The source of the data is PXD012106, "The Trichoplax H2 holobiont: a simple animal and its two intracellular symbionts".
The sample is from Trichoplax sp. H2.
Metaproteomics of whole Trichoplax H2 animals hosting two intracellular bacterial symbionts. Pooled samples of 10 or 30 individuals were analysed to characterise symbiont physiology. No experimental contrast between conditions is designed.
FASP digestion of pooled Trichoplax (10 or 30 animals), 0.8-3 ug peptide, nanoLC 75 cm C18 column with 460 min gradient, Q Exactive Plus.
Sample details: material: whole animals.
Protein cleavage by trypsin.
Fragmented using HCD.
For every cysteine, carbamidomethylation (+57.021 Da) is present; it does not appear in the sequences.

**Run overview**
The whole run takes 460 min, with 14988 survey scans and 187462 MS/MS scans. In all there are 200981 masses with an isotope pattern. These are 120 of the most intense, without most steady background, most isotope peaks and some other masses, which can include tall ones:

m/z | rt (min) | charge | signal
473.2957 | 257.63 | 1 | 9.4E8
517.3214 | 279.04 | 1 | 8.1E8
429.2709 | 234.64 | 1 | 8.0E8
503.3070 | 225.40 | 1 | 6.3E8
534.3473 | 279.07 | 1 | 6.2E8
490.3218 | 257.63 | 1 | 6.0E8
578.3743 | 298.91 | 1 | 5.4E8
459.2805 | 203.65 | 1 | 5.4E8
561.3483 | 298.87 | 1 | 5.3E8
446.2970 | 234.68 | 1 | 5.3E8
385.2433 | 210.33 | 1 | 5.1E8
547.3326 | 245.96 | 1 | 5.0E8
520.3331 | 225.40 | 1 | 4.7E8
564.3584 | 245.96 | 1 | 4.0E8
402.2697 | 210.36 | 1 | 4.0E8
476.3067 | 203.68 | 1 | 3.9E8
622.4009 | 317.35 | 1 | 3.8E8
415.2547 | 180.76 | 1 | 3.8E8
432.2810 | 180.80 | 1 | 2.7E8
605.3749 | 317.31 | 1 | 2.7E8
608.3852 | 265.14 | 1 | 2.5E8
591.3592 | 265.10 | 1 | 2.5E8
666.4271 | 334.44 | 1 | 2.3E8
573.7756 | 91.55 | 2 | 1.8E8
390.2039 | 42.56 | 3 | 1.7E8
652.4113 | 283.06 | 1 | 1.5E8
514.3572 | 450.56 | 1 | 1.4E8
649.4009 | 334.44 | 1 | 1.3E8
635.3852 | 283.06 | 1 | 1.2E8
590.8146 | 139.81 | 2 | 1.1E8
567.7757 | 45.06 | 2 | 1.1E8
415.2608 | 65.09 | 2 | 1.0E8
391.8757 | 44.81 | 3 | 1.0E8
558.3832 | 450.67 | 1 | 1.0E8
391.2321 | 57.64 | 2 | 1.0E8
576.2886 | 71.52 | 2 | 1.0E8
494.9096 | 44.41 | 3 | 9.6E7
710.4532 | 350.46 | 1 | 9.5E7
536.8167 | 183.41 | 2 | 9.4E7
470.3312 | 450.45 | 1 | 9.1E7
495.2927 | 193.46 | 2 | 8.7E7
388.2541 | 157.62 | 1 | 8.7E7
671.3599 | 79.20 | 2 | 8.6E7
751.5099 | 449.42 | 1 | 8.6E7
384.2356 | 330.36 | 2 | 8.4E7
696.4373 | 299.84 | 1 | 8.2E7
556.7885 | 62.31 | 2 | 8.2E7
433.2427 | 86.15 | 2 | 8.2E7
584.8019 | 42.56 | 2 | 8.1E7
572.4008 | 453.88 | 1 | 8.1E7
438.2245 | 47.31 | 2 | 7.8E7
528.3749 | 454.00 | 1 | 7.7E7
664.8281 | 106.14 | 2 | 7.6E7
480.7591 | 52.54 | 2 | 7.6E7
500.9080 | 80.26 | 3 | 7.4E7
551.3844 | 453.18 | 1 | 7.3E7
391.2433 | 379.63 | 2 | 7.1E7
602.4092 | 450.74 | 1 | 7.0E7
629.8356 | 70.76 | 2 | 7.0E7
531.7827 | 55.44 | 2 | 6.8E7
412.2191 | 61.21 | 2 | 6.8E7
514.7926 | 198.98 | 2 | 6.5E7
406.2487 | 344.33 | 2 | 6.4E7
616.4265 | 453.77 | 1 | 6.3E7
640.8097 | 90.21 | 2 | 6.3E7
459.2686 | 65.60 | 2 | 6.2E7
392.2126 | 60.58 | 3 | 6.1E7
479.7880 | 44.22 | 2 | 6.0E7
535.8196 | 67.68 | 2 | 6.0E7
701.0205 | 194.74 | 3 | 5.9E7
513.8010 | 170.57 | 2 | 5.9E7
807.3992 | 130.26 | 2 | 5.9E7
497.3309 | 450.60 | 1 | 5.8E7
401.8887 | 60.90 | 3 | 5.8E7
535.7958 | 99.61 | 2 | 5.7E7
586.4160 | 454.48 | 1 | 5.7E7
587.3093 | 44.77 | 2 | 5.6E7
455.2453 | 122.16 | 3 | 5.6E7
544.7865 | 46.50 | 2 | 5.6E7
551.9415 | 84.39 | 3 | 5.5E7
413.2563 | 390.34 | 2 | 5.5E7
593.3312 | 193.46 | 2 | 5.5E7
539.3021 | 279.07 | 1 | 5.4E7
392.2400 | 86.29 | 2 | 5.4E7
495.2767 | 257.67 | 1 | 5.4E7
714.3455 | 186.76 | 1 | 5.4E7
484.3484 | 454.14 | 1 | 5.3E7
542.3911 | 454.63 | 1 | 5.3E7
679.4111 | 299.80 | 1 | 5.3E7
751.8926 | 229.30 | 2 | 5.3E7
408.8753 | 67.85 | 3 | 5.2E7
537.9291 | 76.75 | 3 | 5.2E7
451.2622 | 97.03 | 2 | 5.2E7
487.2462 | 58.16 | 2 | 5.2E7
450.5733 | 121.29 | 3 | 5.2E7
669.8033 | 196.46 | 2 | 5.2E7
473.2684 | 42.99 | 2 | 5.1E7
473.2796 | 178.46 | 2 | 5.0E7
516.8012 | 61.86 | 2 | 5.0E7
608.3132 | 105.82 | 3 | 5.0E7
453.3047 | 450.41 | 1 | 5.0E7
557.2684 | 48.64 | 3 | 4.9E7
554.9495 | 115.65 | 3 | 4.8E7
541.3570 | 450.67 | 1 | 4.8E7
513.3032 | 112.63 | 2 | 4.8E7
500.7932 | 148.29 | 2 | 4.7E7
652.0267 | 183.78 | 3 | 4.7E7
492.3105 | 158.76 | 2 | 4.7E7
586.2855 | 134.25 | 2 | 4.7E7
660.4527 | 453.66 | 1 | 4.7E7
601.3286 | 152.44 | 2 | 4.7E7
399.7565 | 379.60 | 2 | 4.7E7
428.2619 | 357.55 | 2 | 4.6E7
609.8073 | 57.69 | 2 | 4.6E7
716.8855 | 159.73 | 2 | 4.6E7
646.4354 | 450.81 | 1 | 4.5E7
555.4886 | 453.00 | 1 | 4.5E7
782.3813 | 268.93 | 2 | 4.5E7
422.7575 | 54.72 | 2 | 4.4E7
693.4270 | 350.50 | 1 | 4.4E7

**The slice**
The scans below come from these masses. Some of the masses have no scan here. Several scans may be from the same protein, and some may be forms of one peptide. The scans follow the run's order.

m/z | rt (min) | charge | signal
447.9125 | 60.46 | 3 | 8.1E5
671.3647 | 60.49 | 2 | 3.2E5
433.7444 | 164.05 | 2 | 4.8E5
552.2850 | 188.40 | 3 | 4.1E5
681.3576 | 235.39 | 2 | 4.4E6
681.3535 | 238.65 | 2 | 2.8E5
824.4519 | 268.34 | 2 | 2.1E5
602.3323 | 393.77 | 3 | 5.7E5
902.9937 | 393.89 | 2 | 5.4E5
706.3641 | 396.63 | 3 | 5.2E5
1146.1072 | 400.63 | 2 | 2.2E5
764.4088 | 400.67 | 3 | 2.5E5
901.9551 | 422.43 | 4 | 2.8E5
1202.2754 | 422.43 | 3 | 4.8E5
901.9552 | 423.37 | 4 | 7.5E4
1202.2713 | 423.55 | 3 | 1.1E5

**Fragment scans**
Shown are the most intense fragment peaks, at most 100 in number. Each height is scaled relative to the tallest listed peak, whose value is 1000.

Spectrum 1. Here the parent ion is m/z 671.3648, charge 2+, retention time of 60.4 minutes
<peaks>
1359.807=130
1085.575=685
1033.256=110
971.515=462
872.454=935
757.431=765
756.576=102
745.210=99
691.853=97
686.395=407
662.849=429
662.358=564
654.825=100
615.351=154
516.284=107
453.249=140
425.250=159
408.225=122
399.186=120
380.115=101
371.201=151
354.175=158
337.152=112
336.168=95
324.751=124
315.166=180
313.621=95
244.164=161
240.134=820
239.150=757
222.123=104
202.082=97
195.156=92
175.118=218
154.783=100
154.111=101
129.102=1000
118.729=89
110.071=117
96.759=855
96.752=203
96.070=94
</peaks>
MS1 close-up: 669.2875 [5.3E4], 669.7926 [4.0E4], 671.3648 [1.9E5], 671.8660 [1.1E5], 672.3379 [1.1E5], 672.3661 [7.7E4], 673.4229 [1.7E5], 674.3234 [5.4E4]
Peak labels: y1 +R at 175.118; y4 +NNL at 516.284; y5 +V at 615.351; y6 +A at 686.395; y7 +A at 757.431; y8 +D at 872.454; y9 +V at 971.515; y10 +N at 1085.575; b3 +QKN at 371.201; b2-H2O at 239.150; b2-NH3 at 240.134; b3-NH3 at 354.175; b4-NH3 at 453.249; parent-H2O^2 at 662.358; parent-NH3^2 at 662.849
Peptide: QKNVDAAVNNLR (near certain, 99%)

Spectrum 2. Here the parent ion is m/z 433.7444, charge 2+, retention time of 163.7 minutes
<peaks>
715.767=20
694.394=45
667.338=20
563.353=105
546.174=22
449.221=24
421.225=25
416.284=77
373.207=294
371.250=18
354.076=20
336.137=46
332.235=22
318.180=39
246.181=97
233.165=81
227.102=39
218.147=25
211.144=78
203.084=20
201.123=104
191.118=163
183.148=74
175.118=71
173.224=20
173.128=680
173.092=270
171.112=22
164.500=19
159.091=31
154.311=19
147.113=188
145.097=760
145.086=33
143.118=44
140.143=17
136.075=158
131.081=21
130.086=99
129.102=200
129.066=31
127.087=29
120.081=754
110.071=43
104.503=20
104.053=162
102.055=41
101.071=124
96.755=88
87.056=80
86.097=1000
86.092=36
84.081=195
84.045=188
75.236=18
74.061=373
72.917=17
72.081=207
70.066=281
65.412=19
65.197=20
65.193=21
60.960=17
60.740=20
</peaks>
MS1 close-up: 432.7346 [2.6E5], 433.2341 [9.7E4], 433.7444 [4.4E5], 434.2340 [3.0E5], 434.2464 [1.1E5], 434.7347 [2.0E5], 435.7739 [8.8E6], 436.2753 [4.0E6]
Peak labels: y1 +K at 147.113; y2 +V at 246.181; y4 +GL at 416.284; y5 +F at 563.353; y6 +M at 694.394; b2 +TA at 173.092; y1-H2O at 129.102; y1-NH3 at 130.086; a1 at 74.061; a2 at 145.097; internal GL-CO at 143.118; internal GL at 171.112; internal AM at 203.084; internal FGL at 318.180; internal MFG at 336.137; internal MFGL at 449.221; immonium V at 72.081; immonium K-NH3 at 84.081; immonium L/I at 86.097; immonium M at 104.053; immonium F at 120.081
Peptide: TAMFGLVK (near certain, 99%)

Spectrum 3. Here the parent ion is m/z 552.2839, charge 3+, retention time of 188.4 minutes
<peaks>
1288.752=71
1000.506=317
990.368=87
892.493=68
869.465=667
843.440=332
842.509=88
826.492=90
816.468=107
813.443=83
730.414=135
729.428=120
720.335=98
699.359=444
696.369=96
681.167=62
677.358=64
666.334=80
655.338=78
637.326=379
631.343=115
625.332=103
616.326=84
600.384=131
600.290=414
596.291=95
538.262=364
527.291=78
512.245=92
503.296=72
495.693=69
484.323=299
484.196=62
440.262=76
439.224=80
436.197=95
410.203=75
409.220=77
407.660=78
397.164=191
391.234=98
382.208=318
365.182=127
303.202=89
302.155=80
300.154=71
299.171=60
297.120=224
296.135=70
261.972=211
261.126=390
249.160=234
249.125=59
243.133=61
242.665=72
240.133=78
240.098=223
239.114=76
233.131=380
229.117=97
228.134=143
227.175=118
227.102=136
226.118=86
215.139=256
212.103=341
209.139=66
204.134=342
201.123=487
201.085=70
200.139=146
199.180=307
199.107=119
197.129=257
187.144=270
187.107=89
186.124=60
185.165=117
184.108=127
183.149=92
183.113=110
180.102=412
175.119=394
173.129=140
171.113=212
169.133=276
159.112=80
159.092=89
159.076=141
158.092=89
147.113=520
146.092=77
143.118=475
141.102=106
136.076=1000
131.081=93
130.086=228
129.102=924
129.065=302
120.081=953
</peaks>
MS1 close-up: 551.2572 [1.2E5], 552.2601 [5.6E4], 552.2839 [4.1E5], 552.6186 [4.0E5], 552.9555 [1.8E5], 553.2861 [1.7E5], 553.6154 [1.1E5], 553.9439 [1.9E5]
Peak labels: y1 +K at 147.113; y2 +G at 204.134; y3 +V at 303.202; y4 +H at 440.262; y5 +C at 600.290; y6 +V at 699.359; y8 +GL at 869.465; y9 +M at 1000.506; b6 at 655.338; y1-H2O at 129.102; y1-NH3 at 130.086; y2-H2O at 186.124; y2-NH3 at 187.107; b2-H2O at 239.114; b2-NH3 at 240.098; b3-H2O at 296.135; b3-NH3 at 297.120; b4-H2O at 409.220; b4-NH3 at 410.203; b5-H2O at 538.262; b6-H2O at 637.326; internal QGI at 299.171; internal GIE at 300.154; internal MGL at 302.155; internal VCH at 397.164
Peptide: QQGIEVMGLVCHVGK (near certain, 99%)

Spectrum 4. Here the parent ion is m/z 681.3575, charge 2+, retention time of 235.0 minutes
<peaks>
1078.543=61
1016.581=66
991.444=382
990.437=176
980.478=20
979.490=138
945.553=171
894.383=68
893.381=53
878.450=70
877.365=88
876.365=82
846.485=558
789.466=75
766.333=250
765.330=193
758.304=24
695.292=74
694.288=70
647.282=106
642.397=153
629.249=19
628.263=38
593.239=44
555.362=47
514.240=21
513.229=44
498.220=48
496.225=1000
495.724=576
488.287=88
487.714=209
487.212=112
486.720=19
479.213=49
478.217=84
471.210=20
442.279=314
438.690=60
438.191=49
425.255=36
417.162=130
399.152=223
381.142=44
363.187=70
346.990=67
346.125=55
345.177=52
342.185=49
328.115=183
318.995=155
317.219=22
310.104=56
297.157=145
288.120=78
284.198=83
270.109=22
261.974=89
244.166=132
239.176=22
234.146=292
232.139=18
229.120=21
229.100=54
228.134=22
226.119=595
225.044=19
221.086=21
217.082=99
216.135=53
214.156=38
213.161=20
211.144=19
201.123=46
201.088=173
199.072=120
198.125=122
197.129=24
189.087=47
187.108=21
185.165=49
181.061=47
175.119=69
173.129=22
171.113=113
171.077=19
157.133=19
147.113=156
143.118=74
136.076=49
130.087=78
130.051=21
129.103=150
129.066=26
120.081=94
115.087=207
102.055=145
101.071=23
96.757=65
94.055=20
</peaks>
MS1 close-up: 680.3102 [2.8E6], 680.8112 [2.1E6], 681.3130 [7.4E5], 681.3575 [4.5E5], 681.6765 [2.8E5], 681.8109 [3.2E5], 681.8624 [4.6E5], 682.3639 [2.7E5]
Peak labels: y1 +R at 175.119; y2 +G at 232.139; y4 +PL at 442.279; y5 +I at 555.362; y6 +S at 642.397; y7 +F at 789.466; y8 +G at 846.485; y9 +V at 945.553; y10 +A at 1016.581; b2 +ES at 217.082; b3 +E at 346.125; b4 +A at 417.162; y4-NH3 at 425.255; b2-H2O at 199.072; b3-H2O at 328.115; b4-H2O at 399.152; b5-H2O at 498.220; a1 at 102.055; a2 at 189.087; internal AVG at 228.134; internal SEA-H2O at 270.109; internal SEA at 288.120; immonium F at 120.081
Peptide: ESEAVGFSIPLGR (near certain, 99%)

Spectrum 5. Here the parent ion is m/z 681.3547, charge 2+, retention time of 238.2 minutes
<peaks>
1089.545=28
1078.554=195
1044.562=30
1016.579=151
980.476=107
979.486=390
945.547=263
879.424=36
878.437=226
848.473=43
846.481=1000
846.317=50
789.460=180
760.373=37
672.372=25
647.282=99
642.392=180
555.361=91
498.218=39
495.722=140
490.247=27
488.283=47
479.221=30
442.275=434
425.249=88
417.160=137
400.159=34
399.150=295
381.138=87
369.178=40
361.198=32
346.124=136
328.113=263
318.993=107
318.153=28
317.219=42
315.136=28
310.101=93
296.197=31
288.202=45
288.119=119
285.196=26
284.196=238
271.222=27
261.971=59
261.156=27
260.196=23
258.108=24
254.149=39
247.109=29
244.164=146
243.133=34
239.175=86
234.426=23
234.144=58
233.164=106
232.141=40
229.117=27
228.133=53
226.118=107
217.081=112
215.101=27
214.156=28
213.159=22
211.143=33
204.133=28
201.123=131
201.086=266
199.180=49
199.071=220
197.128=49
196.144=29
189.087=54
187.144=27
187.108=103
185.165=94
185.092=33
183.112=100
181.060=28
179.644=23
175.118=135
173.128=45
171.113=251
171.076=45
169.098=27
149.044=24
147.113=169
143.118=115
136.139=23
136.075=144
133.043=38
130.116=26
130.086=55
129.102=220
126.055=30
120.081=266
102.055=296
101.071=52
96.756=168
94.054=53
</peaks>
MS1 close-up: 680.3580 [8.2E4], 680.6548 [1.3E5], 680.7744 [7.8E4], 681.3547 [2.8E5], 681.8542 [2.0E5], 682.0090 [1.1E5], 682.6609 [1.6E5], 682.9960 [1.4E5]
Same precursor as scan 4, but 3 min later. Shared peaks include scan 4's y2, y4, y5, y6, y7, y8, y9 and y10.
Peak labels: y1 +R at 175.118; y2 +G at 232.141; y4 +PL at 442.275; y5 +I at 555.361; y6 +S at 642.392; y7 +F at 789.460; y8 +G at 846.481; y9 +V at 945.547; y10 +A at 1016.579; b2 +ES at 217.081; b3 +E at 346.124; b4 +A at 417.160; y4-NH3 at 425.249; b2-H2O at 199.071; b3-H2O at 328.113; b4-H2O at 399.150; b5-H2O at 498.218; a1 at 102.055; a2 at 189.087; internal AV-CO at 143.118; internal AV at 171.113; internal SI-CO at 173.128; internal SI-H2O at 183.112; internal EA at 201.086; internal SI at 201.123; internal IP at 211.143; internal AVG at 228.133; internal SEA at 288.119; immonium F at 120.081
Peptide: ESEAVGFSIPLGR (near certain, 99%)

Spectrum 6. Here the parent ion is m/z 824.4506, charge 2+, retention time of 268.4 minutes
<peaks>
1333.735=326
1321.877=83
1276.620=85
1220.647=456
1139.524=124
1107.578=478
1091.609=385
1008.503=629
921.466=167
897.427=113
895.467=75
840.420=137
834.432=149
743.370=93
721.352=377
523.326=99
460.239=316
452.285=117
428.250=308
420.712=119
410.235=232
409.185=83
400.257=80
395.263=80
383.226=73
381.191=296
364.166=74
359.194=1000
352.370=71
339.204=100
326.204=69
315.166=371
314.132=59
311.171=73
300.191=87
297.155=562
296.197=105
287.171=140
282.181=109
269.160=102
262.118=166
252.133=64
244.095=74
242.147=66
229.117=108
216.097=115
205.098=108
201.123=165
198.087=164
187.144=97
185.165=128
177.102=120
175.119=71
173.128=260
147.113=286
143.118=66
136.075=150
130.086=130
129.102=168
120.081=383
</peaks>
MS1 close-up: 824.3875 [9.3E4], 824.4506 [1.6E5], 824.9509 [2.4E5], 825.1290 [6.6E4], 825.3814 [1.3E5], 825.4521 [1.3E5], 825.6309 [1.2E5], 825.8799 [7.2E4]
Peak labels: y1 +K at 147.113; y3 +PD at 359.194; y4 +T at 460.239; y7 +GGF at 721.352; y8 +I at 834.432; y9 +S at 921.466; y10 +S at 1008.503; y12 +LV at 1220.647; y13 +I at 1333.735; b3 +GAS at 216.097; b4 +V at 315.166; b5 +I at 428.250; y1-H2O at 129.102; y1-NH3 at 130.086; b3-H2O at 198.087; b4-H2O at 297.155; b5-H2O at 410.235; b6-H2O at 523.326; a4 at 287.171; a5 at 400.257; internal SI-CO at 173.128; internal GF-CO at 177.102; internal SI at 201.123; internal GF at 205.098; internal GGF at 262.118; internal SVI-H2O at 282.181; internal SVI at 300.191; internal TPD at 314.132; immonium F at 120.081
Peptide: GASVILVSSIGGFTPDK (near certain, 99%)

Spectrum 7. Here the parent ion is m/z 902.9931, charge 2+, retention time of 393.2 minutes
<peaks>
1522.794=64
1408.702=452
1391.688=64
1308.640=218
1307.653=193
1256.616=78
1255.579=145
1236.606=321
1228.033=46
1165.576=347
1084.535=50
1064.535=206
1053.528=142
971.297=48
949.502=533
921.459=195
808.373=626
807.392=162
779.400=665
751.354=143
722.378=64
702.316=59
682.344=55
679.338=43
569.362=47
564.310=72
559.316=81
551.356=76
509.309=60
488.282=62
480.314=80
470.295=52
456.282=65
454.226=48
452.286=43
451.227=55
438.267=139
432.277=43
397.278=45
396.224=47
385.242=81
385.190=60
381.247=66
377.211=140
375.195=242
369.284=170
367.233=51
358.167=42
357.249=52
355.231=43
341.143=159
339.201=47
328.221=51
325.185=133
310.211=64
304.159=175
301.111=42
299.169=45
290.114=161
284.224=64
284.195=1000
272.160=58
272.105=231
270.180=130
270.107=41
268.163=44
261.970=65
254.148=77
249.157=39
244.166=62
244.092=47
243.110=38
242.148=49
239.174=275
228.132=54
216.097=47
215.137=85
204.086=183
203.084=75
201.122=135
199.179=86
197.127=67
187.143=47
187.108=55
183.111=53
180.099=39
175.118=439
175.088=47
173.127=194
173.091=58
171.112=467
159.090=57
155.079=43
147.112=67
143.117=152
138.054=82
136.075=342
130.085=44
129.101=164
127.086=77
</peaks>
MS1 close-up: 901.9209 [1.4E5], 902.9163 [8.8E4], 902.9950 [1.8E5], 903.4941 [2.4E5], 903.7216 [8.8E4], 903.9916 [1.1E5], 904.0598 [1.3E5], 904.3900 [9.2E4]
Peak labels: y1 +R at 175.118; y2 +E at 304.159; y3 +A at 375.195; y4 +I at 488.282; y5 +A at 559.316; y6 +Y at 722.378; y7 +G at 779.400; y9 +GI at 949.502; y10 +D at 1064.535; y11 +T at 1165.576; y12 +A at 1236.606; y13 +A at 1307.653; y14 +T at 1408.702; b2 +VA at 171.112; b3 +L at 284.195; b4 +I at 397.278; b6 +TA at 569.362; y3-NH3 at 358.167; b5-H2O at 480.314; b6-H2O at 551.356; a2 at 143.117; a4 at 369.284; internal TA-H2O at 155.079; internal TA at 173.091; internal IT-CO at 187.143; internal IT-H2O at 197.127; internal IT at 215.137; internal GIG at 228.132; internal LIT-H2O at 310.211; internal LIT at 328.221; immonium Y at 136.075
Peptide: VALITAATDGIGYAIAER (near certain, 99%)

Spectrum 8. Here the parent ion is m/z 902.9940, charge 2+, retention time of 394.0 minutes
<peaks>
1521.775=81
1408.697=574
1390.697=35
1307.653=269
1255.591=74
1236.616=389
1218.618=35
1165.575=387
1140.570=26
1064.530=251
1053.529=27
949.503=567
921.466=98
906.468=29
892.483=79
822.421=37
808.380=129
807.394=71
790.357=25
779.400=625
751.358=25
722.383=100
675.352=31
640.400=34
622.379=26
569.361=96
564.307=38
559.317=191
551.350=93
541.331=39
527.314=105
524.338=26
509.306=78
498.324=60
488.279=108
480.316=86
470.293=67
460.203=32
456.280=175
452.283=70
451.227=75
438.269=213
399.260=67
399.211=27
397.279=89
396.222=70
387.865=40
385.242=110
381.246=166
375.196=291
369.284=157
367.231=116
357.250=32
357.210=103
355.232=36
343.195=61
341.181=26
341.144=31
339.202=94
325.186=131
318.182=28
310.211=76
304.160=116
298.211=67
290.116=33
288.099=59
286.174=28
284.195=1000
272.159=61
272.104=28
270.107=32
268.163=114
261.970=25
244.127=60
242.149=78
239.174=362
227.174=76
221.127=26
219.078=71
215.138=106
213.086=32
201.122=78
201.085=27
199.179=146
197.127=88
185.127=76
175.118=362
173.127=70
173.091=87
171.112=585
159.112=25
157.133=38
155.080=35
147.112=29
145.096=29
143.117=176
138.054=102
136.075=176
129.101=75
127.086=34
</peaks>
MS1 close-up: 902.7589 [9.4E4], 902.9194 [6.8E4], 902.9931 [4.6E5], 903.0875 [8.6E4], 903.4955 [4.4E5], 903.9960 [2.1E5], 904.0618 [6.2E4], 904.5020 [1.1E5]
Same precursor as scan 7. Shared peaks include that scan's y6, y7, y9, y10, y11, y12, y13 and y14.
Peak labels: y1 +R at 175.118; y2 +E at 304.160; y3 +A at 375.196; y4 +I at 488.279; y5 +A at 559.317; y6 +Y at 722.383; y7 +G at 779.400; y8 +I at 892.483; y9 +G at 949.503; y10 +D at 1064.530; y11 +T at 1165.575; y12 +A at 1236.616; y13 +A at 1307.653; y14 +T at 1408.697; y15 +I at 1521.775; b2 +VA at 171.112; b3 +L at 284.195; b4 +I at 397.279; b5 +T at 498.324; b6 +A at 569.361; b7 +A at 640.400; y14-H2O at 1390.697; b5-H2O at 480.316; b6-H2O at 551.350; a2 at 143.117; a4 at 369.284; internal TA-CO at 145.096; internal TA-H2O at 155.080; internal AL-CO at 157.133; internal TA at 173.091; internal AL at 185.127; internal IT-H2O at 197.127; internal LI-CO at 199.179; internal AE at 201.085; internal IT at 215.138; internal LI at 227.174; internal TAA at 244.127; internal ITA-H2O at 268.163; internal ITA at 286.174; internal ALI at 298.211; internal ITAA at 357.210; internal ALIT at 399.260; immonium Y at 136.075
Peptide: VALITAATDGIGYAIAER (near certain, 99%)

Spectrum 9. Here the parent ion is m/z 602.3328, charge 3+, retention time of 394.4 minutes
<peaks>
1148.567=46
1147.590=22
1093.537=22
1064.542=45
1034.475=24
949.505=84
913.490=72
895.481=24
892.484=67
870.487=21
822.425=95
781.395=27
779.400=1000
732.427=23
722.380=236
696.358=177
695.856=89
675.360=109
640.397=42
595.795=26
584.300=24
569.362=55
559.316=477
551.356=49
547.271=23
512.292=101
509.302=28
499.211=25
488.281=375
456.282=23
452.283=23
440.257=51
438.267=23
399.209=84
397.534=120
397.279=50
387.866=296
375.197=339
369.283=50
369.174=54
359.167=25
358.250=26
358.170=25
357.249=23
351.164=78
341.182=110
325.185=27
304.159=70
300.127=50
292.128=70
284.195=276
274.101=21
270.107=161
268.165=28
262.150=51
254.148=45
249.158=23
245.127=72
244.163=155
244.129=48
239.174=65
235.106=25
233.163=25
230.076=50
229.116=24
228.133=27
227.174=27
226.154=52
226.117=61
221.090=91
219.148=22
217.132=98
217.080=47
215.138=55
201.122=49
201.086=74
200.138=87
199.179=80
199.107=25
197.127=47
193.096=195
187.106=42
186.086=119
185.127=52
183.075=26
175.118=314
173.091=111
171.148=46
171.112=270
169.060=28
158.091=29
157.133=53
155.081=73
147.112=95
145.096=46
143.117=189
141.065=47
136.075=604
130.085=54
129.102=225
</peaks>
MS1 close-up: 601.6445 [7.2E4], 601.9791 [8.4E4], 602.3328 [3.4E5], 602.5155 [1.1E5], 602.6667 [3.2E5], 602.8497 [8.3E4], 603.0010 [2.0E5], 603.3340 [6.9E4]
Same neutral mass as scan 8, in a different charge state and at about the same time. Shared peaks include that scan's y2, y3, y4, y5, y6, y7, y8 and y9.
Peak labels: y1 +R at 175.118; y2 +E at 304.159; y3 +A at 375.197; y4 +I at 488.281; y5 +A at 559.316; y6 +Y at 722.380; y7 +G at 779.400; y8 +I at 892.484; y9 +G at 949.505; b2 +VA at 171.112; b3 +L at 284.195; b4 +I at 397.279; b6 +TA at 569.362; b7 +A at 640.397; b10 +TDG at 913.490; y1-NH3 at 158.091; y3-NH3 at 358.170; b6-H2O at 551.356; b10-H2O at 895.481; a2 at 143.117; a4 at 369.283; internal TA-CO at 145.096; internal TA-H2O at 155.081; internal AL-CO at 157.133; internal TA at 173.091; internal AE-H2O at 183.075; internal AL at 185.127; internal GY-CO at 193.096; internal IT-H2O at 197.127; internal LI-CO at 199.179; internal AE at 201.086; internal IT at 215.138; internal TD at 217.080; internal GY at 221.090; internal TAA-H2O at 226.117; internal LI at 227.174; internal GIG at 228.133; internal YA at 235.106; internal TAA at 244.129; internal TDG at 274.101; internal GYA at 292.128; immonium Y at 136.075
Peptide: VALITAATDGIGYAIAER (near certain, 99%)

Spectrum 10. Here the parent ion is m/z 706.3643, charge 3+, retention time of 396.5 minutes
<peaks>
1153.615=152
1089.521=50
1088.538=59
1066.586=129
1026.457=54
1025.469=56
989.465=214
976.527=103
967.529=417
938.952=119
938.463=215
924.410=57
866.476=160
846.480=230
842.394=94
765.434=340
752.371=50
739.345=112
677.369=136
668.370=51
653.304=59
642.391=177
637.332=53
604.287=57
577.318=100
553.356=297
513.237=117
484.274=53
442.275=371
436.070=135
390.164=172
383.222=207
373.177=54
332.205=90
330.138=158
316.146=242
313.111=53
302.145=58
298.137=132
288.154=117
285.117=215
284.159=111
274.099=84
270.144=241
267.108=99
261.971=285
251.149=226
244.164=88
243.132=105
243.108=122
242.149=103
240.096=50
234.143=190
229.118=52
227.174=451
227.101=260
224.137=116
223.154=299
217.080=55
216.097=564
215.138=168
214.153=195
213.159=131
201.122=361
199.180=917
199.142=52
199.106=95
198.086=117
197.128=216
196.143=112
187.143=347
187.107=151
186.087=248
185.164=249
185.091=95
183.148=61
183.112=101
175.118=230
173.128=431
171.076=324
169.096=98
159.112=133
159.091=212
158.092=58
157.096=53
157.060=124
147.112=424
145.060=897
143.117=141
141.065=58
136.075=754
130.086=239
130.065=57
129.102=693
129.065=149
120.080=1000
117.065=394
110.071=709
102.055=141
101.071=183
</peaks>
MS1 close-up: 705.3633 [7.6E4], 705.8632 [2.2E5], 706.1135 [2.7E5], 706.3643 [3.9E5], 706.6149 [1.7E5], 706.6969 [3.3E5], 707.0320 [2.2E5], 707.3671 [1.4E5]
Against scan 4, this peptide measures about 755.37 Da heavier. The peaks in common include that scan's y1, y4, y6 and y8.
Peak labels: y1 +R at 175.118; y4 +PLG at 442.275; y6 +SI at 642.391; y8 +GF at 846.480; y17^2 at 938.463; b2 +QL at 242.149; y1-NH3 at 158.092; b2-H2O at 224.137; b6-NH3 at 739.345; a1 at 101.071; a2 at 214.153; immonium E at 102.055; immonium F at 120.080; immonium W at 159.091
Peptide: QLWDGRESEAVGFSIPLGR (very likely, 90%)

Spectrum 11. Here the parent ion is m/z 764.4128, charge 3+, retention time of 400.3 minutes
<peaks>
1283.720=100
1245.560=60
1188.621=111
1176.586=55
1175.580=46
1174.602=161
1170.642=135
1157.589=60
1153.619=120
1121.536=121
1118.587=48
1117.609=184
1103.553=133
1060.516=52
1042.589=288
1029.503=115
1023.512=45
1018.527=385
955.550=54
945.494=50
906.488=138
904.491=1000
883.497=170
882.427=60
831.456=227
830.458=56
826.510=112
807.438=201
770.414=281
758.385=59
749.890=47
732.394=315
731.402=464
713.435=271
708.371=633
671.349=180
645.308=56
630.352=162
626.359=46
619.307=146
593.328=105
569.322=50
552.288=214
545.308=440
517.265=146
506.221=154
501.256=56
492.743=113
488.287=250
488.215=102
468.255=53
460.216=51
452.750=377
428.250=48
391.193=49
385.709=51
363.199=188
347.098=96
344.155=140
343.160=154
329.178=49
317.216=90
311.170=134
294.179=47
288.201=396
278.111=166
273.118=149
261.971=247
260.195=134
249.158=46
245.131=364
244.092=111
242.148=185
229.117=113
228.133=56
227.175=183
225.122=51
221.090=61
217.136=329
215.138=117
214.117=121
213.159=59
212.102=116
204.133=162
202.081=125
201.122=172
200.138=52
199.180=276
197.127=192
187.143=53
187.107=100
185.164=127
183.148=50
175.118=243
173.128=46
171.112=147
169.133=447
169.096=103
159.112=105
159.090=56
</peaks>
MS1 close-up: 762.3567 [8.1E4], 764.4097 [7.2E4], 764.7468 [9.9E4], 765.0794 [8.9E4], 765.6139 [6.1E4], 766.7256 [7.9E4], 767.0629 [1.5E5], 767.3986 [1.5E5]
Peak labels: y2 +LK at 260.195; y4 +PM at 488.287; y5 +G at 545.308; y6 +Y at 708.371; y7 +V at 807.438; y8 +P at 904.491; y8^2 at 452.750; y9 +N at 1018.527; y10 +V at 1117.609; b2 +YG at 221.090; b3 +G at 278.111; b4 +I at 391.193; b5 +D at 506.221; b6 +I at 619.307; b7 +L at 732.394; b8 +V at 831.456; b12 at 1174.602; y9-NH3^2 at 501.256; b5-H2O at 488.215; a4 at 363.199; internal GGI at 228.133; internal AAV at 242.148; internal SNA at 273.118; internal VNP at 311.170; internal GGID at 343.160; internal SNAA at 344.155
Peptide: YGGIDILVSNAAVNPVYGPMLK (very likely, 90%)

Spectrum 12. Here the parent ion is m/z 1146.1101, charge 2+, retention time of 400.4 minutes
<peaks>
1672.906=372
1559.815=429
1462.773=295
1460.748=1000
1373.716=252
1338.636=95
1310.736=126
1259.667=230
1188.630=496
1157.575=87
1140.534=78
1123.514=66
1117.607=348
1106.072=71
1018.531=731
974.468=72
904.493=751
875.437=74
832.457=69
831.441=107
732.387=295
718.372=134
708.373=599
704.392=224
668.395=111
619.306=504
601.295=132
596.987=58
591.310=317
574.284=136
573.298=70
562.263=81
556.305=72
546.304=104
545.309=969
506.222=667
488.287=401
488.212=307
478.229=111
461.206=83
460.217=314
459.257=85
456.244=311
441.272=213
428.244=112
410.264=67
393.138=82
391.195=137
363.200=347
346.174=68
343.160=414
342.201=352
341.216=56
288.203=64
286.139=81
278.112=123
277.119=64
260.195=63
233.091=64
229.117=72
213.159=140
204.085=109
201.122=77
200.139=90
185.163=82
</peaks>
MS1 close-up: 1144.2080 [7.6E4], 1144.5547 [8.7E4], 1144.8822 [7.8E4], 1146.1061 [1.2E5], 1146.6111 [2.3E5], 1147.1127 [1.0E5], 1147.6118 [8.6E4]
The same neutral mass as scan 11, in a different charge state and at about the same time. Shared peaks include that scan's b7, y2, y4, y5, y6, y8, y9 and y10.
Peak labels: y2 +LK at 260.195; y4 +PM at 488.287; y5 +G at 545.309; y6 +Y at 708.373; y8 +PV at 904.493; y9 +N at 1018.531; y10 +V at 1117.607; y11 +A at 1188.630; y12 +A at 1259.667; y13 +N at 1373.716; y14 +S at 1460.748; y15 +V at 1559.815; y16 +L at 1672.906; b3 +YGG at 278.112; b4 +I at 391.195; b5 +D at 506.222; b6 +I at 619.306; b7 +L at 732.387; b5-H2O at 488.212; b6-H2O at 601.295; b12-NH3 at 1157.575; a4 at 363.200; a5 at 478.229; a6 at 591.310; a7 at 704.392; internal LV-CO at 185.163; internal ID-CO at 201.122; internal LV at 213.159; internal ID at 229.117; internal GID at 286.139; internal IDI at 342.201; internal GGID at 343.160
Peptide: YGGIDILVSNAAVNPVYGPMLK (near certain, 99%)

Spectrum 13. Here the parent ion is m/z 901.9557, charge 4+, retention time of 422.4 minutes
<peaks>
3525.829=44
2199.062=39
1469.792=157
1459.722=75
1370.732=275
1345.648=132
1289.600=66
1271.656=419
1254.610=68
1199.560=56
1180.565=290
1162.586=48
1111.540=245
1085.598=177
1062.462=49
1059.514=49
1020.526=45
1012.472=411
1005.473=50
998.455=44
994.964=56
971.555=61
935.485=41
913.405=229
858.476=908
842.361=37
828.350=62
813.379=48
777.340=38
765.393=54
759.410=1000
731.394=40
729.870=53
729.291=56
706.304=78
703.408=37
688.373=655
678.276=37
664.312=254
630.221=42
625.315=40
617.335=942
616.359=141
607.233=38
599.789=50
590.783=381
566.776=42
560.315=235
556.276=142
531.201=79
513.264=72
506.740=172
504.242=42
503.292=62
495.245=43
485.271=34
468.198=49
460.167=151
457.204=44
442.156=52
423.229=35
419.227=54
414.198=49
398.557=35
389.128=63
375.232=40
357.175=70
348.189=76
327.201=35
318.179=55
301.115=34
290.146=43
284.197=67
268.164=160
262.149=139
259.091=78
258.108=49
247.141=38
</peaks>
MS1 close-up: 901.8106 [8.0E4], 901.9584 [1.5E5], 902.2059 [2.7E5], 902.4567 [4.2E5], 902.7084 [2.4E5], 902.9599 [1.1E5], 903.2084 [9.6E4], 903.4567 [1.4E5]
Peak labels: y2 +SR at 262.149; y3 +L at 375.232; y4 +Q at 503.292; y5 +G at 560.315; y6 +G at 617.335; y7 +A at 688.373; y8 +A at 759.410; y9 +V at 858.476; y10 +I at 971.555; y11 +N at 1085.598; y13 +GE at 1271.656; y14 +V at 1370.732; y15 +V at 1469.792; b3 +IGL at 284.197; b6 +PED at 625.315; b8 +CG at 842.361; b9 +A at 913.405; b10 +V at 1012.472; b11 +V at 1111.540; b13 +SF at 1345.648; b12-H2O at 1180.565; internal FV at 247.141; internal DAA at 258.108; internal GLP at 268.164; internal GEN at 301.115; internal AFV at 318.179; internal NIV at 327.201; internal SFL at 348.189; internal ENI at 357.175; internal ASDD at 389.128; internal GENI at 414.198; internal SFLA at 419.227
Peptide: IGLPEDCGAVVSFLASDDAAFVVGENIVAAGGQLSR (near certain, 99%)

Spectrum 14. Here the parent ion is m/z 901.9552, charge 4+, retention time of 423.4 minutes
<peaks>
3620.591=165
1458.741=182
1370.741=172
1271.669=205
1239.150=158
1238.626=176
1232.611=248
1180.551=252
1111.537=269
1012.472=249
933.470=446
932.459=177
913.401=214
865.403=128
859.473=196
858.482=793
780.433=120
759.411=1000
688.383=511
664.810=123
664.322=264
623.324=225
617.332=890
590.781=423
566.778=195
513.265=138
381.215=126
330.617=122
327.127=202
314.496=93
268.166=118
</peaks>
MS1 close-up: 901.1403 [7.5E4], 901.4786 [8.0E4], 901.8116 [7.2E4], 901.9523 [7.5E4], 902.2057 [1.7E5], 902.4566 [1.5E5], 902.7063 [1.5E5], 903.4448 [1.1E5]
The same precursor as scan 13. Recurring here: that scan's b10, b11, y6, y7, y8, y9, y13 and y14.
Peak labels: y6 at 617.332; y7 +A at 688.383; y8 +A at 759.411; y9 +V at 858.482; y13 at 1271.669; y14 +V at 1370.741; b9 at 913.401; b10 +V at 1012.472; b11 +V at 1111.537; b14 +SFL at 1458.741; y25-H2O^2 at 1238.626; b12-H2O at 1180.551; internal GLP at 268.166
Peptide: IGLPEDCGAVVSFLASDDAAFVVGENIVAAGGQLSR (very likely, 90%)

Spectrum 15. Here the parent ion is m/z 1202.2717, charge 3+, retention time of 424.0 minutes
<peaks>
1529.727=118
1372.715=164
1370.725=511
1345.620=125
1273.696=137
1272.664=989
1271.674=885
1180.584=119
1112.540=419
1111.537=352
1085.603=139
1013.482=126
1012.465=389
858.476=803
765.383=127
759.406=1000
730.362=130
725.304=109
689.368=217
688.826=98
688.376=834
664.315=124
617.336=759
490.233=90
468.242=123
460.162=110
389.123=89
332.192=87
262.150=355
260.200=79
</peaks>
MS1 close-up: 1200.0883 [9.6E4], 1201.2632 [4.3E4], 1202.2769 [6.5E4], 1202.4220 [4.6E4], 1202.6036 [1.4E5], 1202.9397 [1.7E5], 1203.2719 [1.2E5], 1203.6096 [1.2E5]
Same neutral mass as scan 13, at another charge, but 2 min later. The peaks in common include scan 13's y2, y6, y7, y8, y9, y11, y13 and y14.
Peak labels: y2 +SR at 262.150; y6 at 617.336; y7 +A at 688.376; y8 +A at 759.406; y9 +V at 858.476; y11 +NI at 1085.603; y13 +GE at 1271.674; y14 +V at 1370.725; b10 at 1012.465; b11 +V at 1111.537; b13 +SF at 1345.620; b12-H2O at 1180.584; b11 13C at 1112.540
Peptide: IGLPEDCGAVVSFLASDDAAFVVGENIVAAGGQLSR (very likely, 90%)

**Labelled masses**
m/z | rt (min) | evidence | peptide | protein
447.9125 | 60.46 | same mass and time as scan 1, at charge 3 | QKNVDAAVNNLR | Dehydrogenase/reductase SDR family member 4 (B3RV42)
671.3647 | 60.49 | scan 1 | QKNVDAAVNNLR | Dehydrogenase/reductase SDR family member 4 (B3RV42)
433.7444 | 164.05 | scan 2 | TAMFGLVK | Dehydrogenase/reductase SDR family member 4 (B3RV42)
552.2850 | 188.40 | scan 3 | QQGIEVMGLVCHVGK | Dehydrogenase/reductase SDR family member 4 (B3RV42)
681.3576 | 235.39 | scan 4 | ESEAVGFSIPLGR | Dehydrogenase/reductase SDR family member 4 (B3RV42)
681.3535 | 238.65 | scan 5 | ESEAVGFSIPLGR | Dehydrogenase/reductase SDR family member 4 (B3RV42)
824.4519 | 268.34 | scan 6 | GASVILVSSIGGFTPDK | Dehydrogenase/reductase SDR family member 4 (B3RV42)
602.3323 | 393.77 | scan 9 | VALITAATDGIGYAIAER | Dehydrogenase/reductase SDR family member 4 (B3RV42)
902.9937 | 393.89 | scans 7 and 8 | VALITAATDGIGYAIAER | Dehydrogenase/reductase SDR family member 4 (B3RV42)
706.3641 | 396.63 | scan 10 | QLWDGRESEAVGFSIPLGR | Dehydrogenase/reductase SDR family member 4 (B3RV42)
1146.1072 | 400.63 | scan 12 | YGGIDILVSNAAVNPVYGPMLK | Dehydrogenase/reductase SDR family member 4 (B3RV42)
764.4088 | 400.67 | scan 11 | YGGIDILVSNAAVNPVYGPMLK | Dehydrogenase/reductase SDR family member 4 (B3RV42)
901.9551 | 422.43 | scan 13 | IGLPEDCGAVVSFLASDDAAFVVGENIVAAGGQLSR | Dehydrogenase/reductase SDR family member 4 (B3RV42)
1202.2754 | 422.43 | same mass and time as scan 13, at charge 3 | IGLPEDCGAVVSFLASDDAAFVVGENIVAAGGQLSR | Dehydrogenase/reductase SDR family member 4 (B3RV42)
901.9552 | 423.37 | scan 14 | IGLPEDCGAVVSFLASDDAAFVVGENIVAAGGQLSR | Dehydrogenase/reductase SDR family member 4 (B3RV42)
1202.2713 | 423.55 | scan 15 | IGLPEDCGAVVSFLASDDAAFVVGENIVAAGGQLSR | Dehydrogenase/reductase SDR family member 4 (B3RV42)

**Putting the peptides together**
- Scans 1, 2, 3, 4, 5, 6, 7, 8, 9, 10, 11, 12, 13, 14 and 15: 9 peptides of Dehydrogenase/reductase SDR family member 4 (TRIADDRAFT_37528, B3RV42, Trichoplax adhaerens). These scans cover residues 10-27, 42-68, 83-104, 138-154, 164-171 and 199-253 of its 254 residues.